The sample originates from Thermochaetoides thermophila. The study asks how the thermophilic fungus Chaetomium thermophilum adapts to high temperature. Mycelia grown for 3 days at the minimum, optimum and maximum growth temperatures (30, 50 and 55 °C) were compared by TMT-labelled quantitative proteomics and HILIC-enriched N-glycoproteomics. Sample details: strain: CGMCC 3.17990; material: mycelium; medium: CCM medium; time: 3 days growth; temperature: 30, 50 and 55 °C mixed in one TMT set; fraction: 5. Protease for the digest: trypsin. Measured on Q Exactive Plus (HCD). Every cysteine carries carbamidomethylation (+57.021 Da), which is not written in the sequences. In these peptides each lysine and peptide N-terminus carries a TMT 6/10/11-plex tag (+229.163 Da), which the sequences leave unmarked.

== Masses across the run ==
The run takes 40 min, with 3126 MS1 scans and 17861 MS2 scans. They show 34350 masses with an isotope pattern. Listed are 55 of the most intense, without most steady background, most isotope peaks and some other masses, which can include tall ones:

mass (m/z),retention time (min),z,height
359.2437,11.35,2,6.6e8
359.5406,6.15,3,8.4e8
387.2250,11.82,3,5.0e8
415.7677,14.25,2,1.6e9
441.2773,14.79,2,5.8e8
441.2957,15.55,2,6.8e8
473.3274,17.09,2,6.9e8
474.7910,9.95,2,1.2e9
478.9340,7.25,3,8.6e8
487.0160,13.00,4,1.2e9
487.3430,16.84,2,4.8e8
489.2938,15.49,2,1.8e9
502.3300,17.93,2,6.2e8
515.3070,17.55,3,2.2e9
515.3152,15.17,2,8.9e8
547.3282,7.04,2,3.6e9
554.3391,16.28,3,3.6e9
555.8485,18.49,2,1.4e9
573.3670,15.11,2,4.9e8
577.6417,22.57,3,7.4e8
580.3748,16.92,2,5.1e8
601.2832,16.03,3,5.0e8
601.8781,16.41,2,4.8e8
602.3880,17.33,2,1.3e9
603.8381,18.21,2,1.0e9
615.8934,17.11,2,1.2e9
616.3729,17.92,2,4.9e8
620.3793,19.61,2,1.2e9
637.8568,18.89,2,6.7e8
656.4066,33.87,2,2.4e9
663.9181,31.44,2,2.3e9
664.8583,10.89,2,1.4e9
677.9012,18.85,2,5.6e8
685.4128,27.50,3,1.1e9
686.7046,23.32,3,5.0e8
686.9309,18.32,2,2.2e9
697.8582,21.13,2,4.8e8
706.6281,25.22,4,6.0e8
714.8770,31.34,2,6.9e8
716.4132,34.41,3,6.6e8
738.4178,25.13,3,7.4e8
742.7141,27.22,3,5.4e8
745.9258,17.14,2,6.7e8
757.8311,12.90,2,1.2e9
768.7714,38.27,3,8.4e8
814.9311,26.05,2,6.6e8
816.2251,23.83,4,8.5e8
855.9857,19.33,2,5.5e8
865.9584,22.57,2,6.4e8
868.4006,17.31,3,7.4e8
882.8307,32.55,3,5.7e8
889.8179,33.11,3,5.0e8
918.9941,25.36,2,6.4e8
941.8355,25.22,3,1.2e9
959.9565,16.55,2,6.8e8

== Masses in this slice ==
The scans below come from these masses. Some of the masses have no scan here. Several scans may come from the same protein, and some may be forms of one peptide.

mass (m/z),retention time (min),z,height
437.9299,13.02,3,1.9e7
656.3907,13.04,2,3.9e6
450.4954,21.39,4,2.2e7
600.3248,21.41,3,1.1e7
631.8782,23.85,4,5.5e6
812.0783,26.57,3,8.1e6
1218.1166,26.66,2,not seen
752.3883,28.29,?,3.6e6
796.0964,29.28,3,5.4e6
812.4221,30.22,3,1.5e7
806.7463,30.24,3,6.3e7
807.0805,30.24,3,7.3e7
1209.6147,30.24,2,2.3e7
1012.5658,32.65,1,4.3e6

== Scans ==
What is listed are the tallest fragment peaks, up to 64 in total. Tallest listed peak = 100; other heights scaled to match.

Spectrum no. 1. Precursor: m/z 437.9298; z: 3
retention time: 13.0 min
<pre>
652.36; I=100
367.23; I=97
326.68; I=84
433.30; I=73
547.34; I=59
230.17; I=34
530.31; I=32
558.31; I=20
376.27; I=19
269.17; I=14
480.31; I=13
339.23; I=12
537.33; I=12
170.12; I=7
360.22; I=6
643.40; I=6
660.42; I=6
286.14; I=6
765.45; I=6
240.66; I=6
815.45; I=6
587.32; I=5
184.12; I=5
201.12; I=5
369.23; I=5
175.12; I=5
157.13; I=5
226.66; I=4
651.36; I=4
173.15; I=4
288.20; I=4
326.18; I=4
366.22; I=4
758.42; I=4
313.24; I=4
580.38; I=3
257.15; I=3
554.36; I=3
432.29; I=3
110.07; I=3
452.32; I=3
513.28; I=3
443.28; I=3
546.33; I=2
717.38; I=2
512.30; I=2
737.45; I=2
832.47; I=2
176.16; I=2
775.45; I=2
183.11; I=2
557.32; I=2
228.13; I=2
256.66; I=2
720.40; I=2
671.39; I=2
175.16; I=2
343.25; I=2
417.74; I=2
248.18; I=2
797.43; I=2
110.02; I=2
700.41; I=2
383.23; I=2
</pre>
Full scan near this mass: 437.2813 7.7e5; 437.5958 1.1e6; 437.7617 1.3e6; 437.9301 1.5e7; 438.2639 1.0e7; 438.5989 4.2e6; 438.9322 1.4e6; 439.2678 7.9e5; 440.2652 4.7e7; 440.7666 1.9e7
First choice: HIGDLNGK, high
Source protein: Lipocalin-like domain-containing protein (CTHT_0053430, G0SDY3, Chaetomium thermophilum)
Peak annotations: 110.07: immonium H; 184.12: b1^2; 228.13: internal LN; 230.17: tag ion; 240.66: b2^2; 269.17: b3^2; 286.14: internal IGD; 326.68: b4^2; 339.23: a1; 367.23: b1; 376.27: y1; 383.23: b5^2; 433.30: y2; 452.32: a2; 480.31: b2; 530.31: y3-NH3; 537.33: b3; 547.34: y3; 643.40: y4-NH3; 652.36: b4; 660.42: y4; 737.45: a5; 758.42: y5-NH3; 765.45: b5; 775.45: y5; 815.45: y6-NH3; 832.47: y6

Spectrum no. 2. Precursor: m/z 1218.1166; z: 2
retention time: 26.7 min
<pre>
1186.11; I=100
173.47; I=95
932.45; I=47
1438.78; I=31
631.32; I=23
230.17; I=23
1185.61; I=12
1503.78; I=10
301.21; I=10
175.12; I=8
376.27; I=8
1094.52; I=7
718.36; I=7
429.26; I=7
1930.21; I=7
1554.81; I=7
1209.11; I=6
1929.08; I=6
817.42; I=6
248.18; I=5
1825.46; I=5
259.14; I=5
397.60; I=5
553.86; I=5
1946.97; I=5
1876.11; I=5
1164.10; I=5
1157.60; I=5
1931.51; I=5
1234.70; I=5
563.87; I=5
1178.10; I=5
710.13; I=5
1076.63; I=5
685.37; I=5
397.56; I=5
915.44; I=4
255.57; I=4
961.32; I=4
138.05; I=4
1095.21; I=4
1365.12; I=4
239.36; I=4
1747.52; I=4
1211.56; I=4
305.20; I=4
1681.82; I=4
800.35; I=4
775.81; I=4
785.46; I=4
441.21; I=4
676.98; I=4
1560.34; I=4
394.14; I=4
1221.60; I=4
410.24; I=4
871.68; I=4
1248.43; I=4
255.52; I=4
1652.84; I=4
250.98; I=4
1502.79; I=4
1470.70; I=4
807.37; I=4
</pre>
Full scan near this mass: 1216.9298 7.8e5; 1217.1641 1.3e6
First choice: AQSDSVDPALQLQSVGWM[Oxidation]TR at M+1, fairly high
Source protein: Lipocalin-like domain-containing protein (CTHT_0053430, G0SDY3, Chaetomium thermophilum)
Peak annotations: 175.12: y1; 230.17: tag ion; 259.14: y2-NH3; 301.21: b1; 410.24: internal PALQ; 429.26: b2; 631.32: b4; 718.36: b5; 817.42: b6; 932.45: b7; 1157.60: y10-CH4SO; 1185.61: parent-CH4SO^2; 1186.11: parent-CH4SO^2 isotope; 1209.11: parent-NH3^2; 1221.60: y10; 1438.78: y13-CH4SO; 1502.79: y13; 1503.78: y13 isotope; 1652.84: b14-NH3

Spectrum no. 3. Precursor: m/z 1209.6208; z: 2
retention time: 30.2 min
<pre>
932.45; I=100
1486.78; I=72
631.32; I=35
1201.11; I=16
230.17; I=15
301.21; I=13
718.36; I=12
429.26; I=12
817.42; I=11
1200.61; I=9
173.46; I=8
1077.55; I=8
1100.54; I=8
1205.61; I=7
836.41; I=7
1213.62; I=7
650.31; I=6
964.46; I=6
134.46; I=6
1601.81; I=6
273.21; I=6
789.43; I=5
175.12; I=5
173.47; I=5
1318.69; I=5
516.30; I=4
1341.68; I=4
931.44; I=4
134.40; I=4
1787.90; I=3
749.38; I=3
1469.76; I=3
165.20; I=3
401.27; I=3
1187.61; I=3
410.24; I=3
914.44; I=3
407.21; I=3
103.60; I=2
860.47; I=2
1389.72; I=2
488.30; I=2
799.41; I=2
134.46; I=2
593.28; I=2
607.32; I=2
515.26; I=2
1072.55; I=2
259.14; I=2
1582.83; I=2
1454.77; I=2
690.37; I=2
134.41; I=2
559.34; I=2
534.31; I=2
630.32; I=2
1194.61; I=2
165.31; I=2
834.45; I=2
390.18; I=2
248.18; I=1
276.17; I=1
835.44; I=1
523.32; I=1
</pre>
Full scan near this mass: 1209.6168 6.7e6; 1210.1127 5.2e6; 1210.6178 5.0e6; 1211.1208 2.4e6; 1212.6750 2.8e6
First choice: AQSDSVDPALQLQSVGWMTR, high
Source protein: Lipocalin-like domain-containing protein (CTHT_0053430, G0SDY3, Chaetomium thermophilum)
Peak annotations: 175.12: y1; 230.17: tag ion; 259.14: y2-NH3; 273.21: a1; 276.17: y2; 301.21: b1; 390.18: y3-NH3; 401.27: a2; 407.21: y3; 410.24: internal PALQ; 429.26: b2; 488.30: a3; 516.30: b3; 523.32: internal PALQL; 593.28: y4; 631.32: b4; 650.31: y5; 690.37: a5; 718.36: b5; 749.38: y6; 789.43: a6; 799.41: b6-H2O; 817.42: b6; 836.41: y7; 914.44: b7-H2O; 932.45: b7; 964.46: y8; 1072.55: a9; 1077.55: y9; 1100.54: b9; 1200.61: parent-H2O^2; 1201.11: parent-NH3^2; 1205.61: y10; 1213.62: b10; 1318.69: y11; 1341.68: b11; 1389.72: y12; 1454.77: b12; 1469.76: y13-NH3; 1486.78: y13; 1582.83: b13; 1601.81: y14; 1787.90: y16

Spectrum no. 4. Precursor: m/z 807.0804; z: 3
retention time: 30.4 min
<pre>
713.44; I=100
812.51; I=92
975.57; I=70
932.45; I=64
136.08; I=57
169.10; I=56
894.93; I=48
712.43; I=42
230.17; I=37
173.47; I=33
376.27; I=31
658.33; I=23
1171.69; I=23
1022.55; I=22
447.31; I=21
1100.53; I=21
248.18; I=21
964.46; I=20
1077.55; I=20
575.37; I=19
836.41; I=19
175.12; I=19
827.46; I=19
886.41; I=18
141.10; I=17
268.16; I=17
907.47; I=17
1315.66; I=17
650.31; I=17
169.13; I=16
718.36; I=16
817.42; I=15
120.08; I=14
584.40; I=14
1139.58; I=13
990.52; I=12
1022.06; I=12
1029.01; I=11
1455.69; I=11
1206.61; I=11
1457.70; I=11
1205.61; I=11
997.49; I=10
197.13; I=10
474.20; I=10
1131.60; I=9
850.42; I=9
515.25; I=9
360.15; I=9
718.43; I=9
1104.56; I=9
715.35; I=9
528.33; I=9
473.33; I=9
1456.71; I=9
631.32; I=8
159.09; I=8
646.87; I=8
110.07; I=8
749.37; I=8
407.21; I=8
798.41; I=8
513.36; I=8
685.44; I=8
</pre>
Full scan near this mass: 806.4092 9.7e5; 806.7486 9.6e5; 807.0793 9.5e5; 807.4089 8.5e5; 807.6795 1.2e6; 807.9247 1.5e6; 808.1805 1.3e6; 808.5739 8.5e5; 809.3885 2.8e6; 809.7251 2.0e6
First choice: AQSDSVDPALQLQSVGWMTR at M+1, high
Source protein: Lipocalin-like domain-containing protein (CTHT_0053430, G0SDY3, Chaetomium thermophilum)
Peak annotations: 159.09: immonium W; 175.12: y1; 230.17: tag ion; 407.21: y3; 631.32: b4; 650.31: y5; 718.36: b5; 749.37: y6; 817.42: b6; 836.41: y7; 932.45: b7; 964.46: y8; 1077.55: y9; 1100.53: b9; 1205.61: y10; 1206.61: y10 isotope

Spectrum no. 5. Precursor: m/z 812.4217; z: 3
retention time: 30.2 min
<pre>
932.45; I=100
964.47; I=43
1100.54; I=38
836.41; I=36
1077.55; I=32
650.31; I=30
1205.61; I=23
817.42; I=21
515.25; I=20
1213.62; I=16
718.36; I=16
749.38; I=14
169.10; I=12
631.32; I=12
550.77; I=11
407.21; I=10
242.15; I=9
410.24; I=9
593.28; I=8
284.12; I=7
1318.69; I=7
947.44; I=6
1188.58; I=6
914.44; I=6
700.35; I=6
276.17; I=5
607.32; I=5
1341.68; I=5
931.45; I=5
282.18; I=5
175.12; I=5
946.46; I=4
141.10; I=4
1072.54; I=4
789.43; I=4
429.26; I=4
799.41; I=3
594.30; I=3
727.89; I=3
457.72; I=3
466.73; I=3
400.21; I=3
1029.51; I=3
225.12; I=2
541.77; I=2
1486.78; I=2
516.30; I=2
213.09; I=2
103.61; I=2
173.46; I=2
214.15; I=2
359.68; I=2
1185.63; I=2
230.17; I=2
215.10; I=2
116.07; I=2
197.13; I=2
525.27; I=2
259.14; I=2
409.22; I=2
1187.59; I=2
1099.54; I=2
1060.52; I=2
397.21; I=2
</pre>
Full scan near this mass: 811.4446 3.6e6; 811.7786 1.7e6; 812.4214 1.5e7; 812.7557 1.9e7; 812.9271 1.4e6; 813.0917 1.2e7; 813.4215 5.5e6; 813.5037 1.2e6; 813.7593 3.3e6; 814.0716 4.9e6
First choice: AQSDSVDP[Oxidation]ALQLQSVGWMTR at M+1, fairly high
Source protein: Lipocalin-like domain-containing protein (CTHT_0053430, G0SDY3, Chaetomium thermophilum)
Peak annotations: 175.12: y1; 214.15: internal LQ-CO; 215.10: internal VD; 230.17: tag ion; 242.15: internal LQ; 259.14: y2-NH3; 276.17: y2; 407.21: y3; 429.26: b2; 516.30: b3; 593.28: y4; 594.30: y10-H2O^2; 631.32: b4; 650.31: y5; 700.35: b5-H2O; 718.36: b5; 749.38: y6; 789.43: a6; 799.41: b6-H2O; 817.42: b6; 836.41: y7; 914.44: b7-H2O; 932.45: b7; 946.46: y8-H2O; 947.44: y8-NH3; 964.47: y8; 1060.52: y9-NH3; 1077.55: y9; 1187.59: y10-H2O; 1188.58: y10-NH3; 1205.61: y10; 1318.69: y11

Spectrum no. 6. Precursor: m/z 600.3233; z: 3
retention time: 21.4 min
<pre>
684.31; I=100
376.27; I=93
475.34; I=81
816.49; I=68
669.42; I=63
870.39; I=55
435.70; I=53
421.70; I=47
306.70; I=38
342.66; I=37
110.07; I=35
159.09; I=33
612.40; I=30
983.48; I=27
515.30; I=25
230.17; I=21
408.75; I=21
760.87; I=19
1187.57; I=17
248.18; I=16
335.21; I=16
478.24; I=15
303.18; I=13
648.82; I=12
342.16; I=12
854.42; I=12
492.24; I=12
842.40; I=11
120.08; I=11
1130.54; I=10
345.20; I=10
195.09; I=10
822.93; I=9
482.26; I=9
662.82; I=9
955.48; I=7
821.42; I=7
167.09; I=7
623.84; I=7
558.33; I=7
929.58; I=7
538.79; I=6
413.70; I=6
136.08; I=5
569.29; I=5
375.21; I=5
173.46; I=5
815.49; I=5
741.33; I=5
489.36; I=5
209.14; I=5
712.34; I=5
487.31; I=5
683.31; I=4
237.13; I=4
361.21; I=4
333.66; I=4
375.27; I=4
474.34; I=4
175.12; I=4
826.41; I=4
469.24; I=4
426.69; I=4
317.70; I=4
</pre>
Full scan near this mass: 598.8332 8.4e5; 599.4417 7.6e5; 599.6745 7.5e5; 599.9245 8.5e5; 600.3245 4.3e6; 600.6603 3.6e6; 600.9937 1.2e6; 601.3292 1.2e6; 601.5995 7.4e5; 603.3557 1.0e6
First choice: DHSDWIFGHVK, high
Source protein: Lipocalin-like domain-containing protein (CTHT_0053430, G0SDY3, Chaetomium thermophilum)
Peak annotations: 110.07: immonium H; 120.08: immonium F; 159.09: immonium W; 167.09: internal GH-CO; 195.09: internal GH; 209.14: internal HV-CO; 230.17: tag ion; 237.13: internal HV; 306.70: y3^2; 333.66: b4-H2O^2; 335.21: y4^2; 342.16: internal FGH; 342.66: b4^2; 345.20: b1; 376.27: y1; 408.75: y5^2; 426.69: b5-H2O^2; 435.70: b5^2; 475.34: y2; 482.26: b2; 492.24: b6^2; 558.33: y7^2; 569.29: b3; 612.40: y3; 662.82: b9^2; 669.42: y4; 684.31: b4; 712.34: b10^2; 816.49: y5; 842.40: a5; 870.39: b5; 929.58: y6; 955.48: a6; 983.48: b6; 1130.54: b7; 1187.57: b8

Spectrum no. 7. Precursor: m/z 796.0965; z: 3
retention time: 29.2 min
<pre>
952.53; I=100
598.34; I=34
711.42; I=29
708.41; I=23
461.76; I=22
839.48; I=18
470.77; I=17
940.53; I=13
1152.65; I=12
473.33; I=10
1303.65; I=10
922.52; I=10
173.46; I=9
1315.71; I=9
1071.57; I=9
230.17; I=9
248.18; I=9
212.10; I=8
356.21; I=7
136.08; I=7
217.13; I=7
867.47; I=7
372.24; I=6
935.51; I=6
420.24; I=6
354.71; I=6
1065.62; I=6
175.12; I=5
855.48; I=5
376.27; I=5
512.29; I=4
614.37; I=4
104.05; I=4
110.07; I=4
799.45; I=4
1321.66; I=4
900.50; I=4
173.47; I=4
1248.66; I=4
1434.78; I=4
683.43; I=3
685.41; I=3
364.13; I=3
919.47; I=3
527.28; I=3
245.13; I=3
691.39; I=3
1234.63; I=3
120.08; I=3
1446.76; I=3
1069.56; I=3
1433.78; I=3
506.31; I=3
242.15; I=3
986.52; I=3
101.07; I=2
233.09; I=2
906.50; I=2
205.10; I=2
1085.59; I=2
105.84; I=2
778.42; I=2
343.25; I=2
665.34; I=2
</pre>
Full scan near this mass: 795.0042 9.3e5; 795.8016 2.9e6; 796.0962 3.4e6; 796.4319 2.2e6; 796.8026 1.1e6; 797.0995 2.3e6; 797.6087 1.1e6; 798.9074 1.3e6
First choice: AAPEIQTMYSIPFPVSHIR, high
Source protein: NADH-ubiquinone oxidoreductase B14 subunit-like protein (CTHT_0023140, G0S4Q3, Chaetomium thermophilum)
Peak annotations: 101.07: immonium Q; 104.05: immonium M; 110.07: immonium H; 120.08: immonium F; 136.08: immonium Y; 175.12: y1; 205.10: internal TM-CO; 217.13: internal PF-CO; 230.17: tag ion; 233.09: internal TM; 242.15: internal IQ; 245.13: internal PF; 354.71: y6^2; 372.24: b2; 512.29: y4; 598.34: b4; 665.34: internal PFPVSH; 683.43: a5; 691.39: y6-NH3; 708.41: y6; 711.42: b5; 839.48: b6; 855.48: y7; 922.52: b7-H2O; 935.51: y8-NH3; 940.53: b7; 952.53: y8; 1065.62: y9; 1071.57: b8; 1152.65: y10; 1234.63: b9; 1303.65: b10-H2O; 1315.71: y11; 1321.66: b10; 1446.76: y12

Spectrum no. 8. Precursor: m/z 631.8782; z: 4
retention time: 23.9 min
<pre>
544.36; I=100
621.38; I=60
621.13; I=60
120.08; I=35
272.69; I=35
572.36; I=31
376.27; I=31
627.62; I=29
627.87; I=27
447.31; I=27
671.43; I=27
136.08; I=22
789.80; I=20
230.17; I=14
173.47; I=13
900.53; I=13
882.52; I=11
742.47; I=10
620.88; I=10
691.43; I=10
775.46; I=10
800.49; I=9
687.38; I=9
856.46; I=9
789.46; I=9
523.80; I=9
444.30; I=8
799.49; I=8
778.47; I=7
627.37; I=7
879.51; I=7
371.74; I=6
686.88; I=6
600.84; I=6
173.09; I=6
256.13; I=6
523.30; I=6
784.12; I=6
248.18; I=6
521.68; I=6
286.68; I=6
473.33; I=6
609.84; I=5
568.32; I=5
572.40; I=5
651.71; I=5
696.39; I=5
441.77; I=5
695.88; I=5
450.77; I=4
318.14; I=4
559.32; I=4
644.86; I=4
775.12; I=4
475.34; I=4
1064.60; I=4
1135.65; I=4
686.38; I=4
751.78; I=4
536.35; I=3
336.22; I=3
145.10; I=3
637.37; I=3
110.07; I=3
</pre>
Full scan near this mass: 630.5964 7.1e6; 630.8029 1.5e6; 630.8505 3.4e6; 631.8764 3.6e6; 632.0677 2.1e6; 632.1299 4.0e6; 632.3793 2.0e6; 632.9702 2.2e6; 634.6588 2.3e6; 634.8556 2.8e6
First choice: none found

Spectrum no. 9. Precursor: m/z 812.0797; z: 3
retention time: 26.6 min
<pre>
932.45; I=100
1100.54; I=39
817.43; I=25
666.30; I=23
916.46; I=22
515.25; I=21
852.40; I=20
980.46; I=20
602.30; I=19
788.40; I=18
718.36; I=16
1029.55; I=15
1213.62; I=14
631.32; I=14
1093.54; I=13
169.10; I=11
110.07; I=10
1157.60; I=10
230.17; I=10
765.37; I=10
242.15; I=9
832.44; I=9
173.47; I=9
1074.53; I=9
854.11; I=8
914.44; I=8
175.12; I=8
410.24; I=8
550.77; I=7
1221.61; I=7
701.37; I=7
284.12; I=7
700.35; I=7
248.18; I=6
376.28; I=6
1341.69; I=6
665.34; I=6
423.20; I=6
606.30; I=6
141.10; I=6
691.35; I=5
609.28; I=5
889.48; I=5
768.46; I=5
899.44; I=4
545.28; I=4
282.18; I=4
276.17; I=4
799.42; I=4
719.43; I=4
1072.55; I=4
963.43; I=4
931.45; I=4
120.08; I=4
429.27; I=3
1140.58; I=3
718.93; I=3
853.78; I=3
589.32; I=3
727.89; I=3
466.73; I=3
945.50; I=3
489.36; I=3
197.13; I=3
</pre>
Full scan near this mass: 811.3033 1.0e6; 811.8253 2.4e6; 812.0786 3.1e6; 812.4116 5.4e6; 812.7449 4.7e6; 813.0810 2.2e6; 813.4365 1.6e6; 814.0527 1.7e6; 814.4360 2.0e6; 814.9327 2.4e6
Against scan 3, the neutral mass is about 15.99 Da heavier. Shared peaks include scan 3's b5, b6, b7, b9, b10, b11, y1 and y2. Shifted by that mass: scan 3's y3 to 423.20, y4 to 609.28, y5 to 666.30, y6 to 765.37, y7 to 852.40.
First choice: AQSDSVDPALQLQSVGWM[Oxidation]TR, high
Source protein: Lipocalin-like domain-containing protein (CTHT_0053430, G0SDY3, Chaetomium thermophilum)
Peak annotations: 141.10: internal PA-CO; 169.10: internal PA; 175.12: y1; 230.17: tag ion; 242.15: internal LQ; 276.17: y2; 282.18: internal PAL; 284.12: internal DPA; 410.24: internal PALQ; 423.20: y3; 429.27: b2; 545.28: y4-CH4SO; 602.30: y10-H2O^2; 609.28: y4; 631.32: b4; 666.30: y5; 700.35: b5-H2O; 701.37: y6-CH4SO; 718.36: b5; 765.37: y6; 788.40: y7-CH4SO; 799.42: b6-H2O; 817.43: b6; 852.40: y7; 914.44: b7-H2O; 916.46: y8-CH4SO; 932.45: b7; 963.43: y8-NH3; 980.46: y8; 1029.55: y9-CH4SO; 1072.55: a9; 1093.54: y9; 1100.54: b9; 1157.60: y10-CH4SO; 1213.62: b10; 1221.61: y10; 1341.69: b11

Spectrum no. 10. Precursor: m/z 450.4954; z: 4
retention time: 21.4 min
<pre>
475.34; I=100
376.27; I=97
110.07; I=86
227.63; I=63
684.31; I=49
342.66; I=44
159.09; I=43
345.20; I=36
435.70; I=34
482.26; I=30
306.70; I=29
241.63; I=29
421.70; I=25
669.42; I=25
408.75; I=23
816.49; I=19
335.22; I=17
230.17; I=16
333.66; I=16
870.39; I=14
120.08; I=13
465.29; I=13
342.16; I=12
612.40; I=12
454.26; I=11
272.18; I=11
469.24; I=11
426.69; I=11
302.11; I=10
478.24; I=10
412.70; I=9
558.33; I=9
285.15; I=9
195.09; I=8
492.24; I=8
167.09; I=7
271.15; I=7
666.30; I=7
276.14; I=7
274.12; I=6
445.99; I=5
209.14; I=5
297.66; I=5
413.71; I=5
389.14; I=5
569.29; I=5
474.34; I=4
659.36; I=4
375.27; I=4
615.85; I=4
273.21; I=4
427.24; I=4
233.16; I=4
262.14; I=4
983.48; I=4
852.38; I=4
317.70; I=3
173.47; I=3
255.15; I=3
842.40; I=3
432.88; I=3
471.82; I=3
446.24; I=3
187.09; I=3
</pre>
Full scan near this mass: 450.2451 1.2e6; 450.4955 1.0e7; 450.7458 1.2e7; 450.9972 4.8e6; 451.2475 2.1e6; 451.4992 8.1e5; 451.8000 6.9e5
The same neutral mass as scan 6, at another charge and at about the same time. The peaks in common include scan 6's y2, y3, y3^2, y4, y4^2, y5, y5^2 and y7^2.
First choice: DHSDWIFGHVK, high
Source protein: Lipocalin-like domain-containing protein (CTHT_0053430, G0SDY3, Chaetomium thermophilum)
Peak annotations: 110.07: immonium H; 120.08: immonium F; 159.09: immonium W; 167.09: internal GH-CO; 195.09: internal GH; 230.17: tag ion; 241.63: b2^2; 274.12: internal DW-CO; 276.14: b3-H2O^2; 285.15: b3^2; 302.11: internal DW; 306.70: y3^2; 333.66: b4-H2O^2; 335.22: y4^2; 342.16: internal FGH; 342.66: b4^2; 345.20: b1; 376.27: y1; 389.14: internal SDW; 408.75: y5^2; 426.69: b5-H2O^2; 435.70: b5^2; 445.99: parent-H2O^4; 446.24: parent-NH3^4; 454.26: a2; 465.29: y6^2; 475.34: y2; 482.26: b2; 492.24: b6^2; 558.33: y7^2; 569.29: b3; 612.40: y3; 615.85: y8^2; 659.36: y9^2; 666.30: b4-H2O; 669.42: y4; 684.31: b4; 816.49: y5; 842.40: a5; 852.38: b5-H2O; 870.39: b5; 983.48: b6

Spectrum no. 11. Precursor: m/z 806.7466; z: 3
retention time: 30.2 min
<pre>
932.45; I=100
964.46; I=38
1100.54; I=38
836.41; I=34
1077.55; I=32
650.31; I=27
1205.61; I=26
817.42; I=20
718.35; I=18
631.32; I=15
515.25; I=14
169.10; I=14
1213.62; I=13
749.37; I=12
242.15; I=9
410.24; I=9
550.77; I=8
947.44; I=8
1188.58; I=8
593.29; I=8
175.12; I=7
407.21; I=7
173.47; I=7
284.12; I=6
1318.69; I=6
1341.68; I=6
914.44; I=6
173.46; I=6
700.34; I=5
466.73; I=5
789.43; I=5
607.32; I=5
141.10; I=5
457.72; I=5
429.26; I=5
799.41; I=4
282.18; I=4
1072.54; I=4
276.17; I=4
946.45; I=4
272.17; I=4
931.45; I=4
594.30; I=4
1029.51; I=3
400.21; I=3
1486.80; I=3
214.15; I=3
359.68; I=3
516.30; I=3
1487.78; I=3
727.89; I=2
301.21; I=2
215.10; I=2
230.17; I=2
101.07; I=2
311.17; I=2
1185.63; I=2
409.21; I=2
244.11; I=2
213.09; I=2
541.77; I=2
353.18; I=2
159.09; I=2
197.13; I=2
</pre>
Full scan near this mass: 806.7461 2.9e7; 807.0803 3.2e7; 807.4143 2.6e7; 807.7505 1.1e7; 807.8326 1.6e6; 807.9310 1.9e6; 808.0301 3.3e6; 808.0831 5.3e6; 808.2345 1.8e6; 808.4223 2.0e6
Same neutral mass as scan 3, at another charge and at about the same time. Recurring here: that scan's y4, y5, y6, y7, y8, y9, y10 and y11.
First choice: AQSDSVDPALQLQSVGWMTR, high
Source protein: Lipocalin-like domain-containing protein (CTHT_0053430, G0SDY3, Chaetomium thermophilum)
Peak annotations: 101.07: immonium Q; 141.10: internal PA-CO; 159.09: immonium W; 169.10: internal PA; 175.12: y1; 213.09: internal DP; 214.15: internal LQ-CO; 215.10: internal VD; 230.17: tag ion; 242.15: internal LQ; 244.11: internal GW; 276.17: y2; 282.18: internal PAL; 284.12: internal DPA; 301.21: b1; 407.21: y3; 410.24: internal PALQ; 429.26: b2; 516.30: b3; 593.29: y4; 594.30: y10-H2O^2; 631.32: b4; 650.31: y5; 700.34: b5-H2O; 718.35: b5; 749.37: y6; 789.43: a6; 799.41: b6-H2O; 817.42: b6; 836.41: y7; 914.44: b7-H2O; 932.45: b7; 946.45: y8-H2O; 947.44: y8-NH3; 964.46: y8; 1029.51: b8; 1072.54: a9; 1077.55: y9; 1100.54: b9; 1185.63: a10; 1188.58: y10-NH3; 1205.61: y10; 1213.62: b10; 1318.69: y11; 1341.68: b11

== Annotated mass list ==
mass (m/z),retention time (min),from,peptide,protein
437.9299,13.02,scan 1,HIGDLNGK,Lipocalin-like domain-containing protein (G0SDY3)
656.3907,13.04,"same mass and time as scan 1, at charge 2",HIGDLNGK,Lipocalin-like domain-containing protein (G0SDY3)
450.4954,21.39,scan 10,DHSDWIFGHVK,Lipocalin-like domain-containing protein (G0SDY3)
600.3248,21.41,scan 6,DHSDWIFGHVK,Lipocalin-like domain-containing protein (G0SDY3)
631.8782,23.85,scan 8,no label,-
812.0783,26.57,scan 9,AQSDSVDPALQLQSVGWM[Oxidation]TR,Lipocalin-like domain-containing protein (G0SDY3)
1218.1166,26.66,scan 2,AQSDSVDPALQLQSVGWM[Oxidation]TR at M+1,Lipocalin-like domain-containing protein (G0SDY3)
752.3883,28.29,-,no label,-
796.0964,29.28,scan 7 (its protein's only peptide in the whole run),AAPEIQTMYSIPFPVSHIR,NADH-ubiquinone oxidoreductase B14 subunit-like protein (G0S4Q3) (rests on one peptide)
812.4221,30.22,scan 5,AQSDSVDP[Oxidation]ALQLQSVGWMTR at M+1,Lipocalin-like domain-containing protein (G0SDY3)
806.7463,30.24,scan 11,AQSDSVDPALQLQSVGWMTR,Lipocalin-like domain-containing protein (G0SDY3)
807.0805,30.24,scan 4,AQSDSVDPALQLQSVGWMTR at M+1,Lipocalin-like domain-containing protein (G0SDY3)
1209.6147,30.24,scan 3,AQSDSVDPALQLQSVGWMTR,Lipocalin-like domain-containing protein (G0SDY3)
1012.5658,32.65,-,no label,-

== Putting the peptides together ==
- Scans 1, 2, 3, 4, 5, 6, 9, 10 and 11: 3 peptides of Lipocalin-like domain-containing protein (CTHT_0053430, G0SDY3, Chaetomium thermophilum). These scans cover residues 8-15, 41-60 and 118-128 of its 217 residues.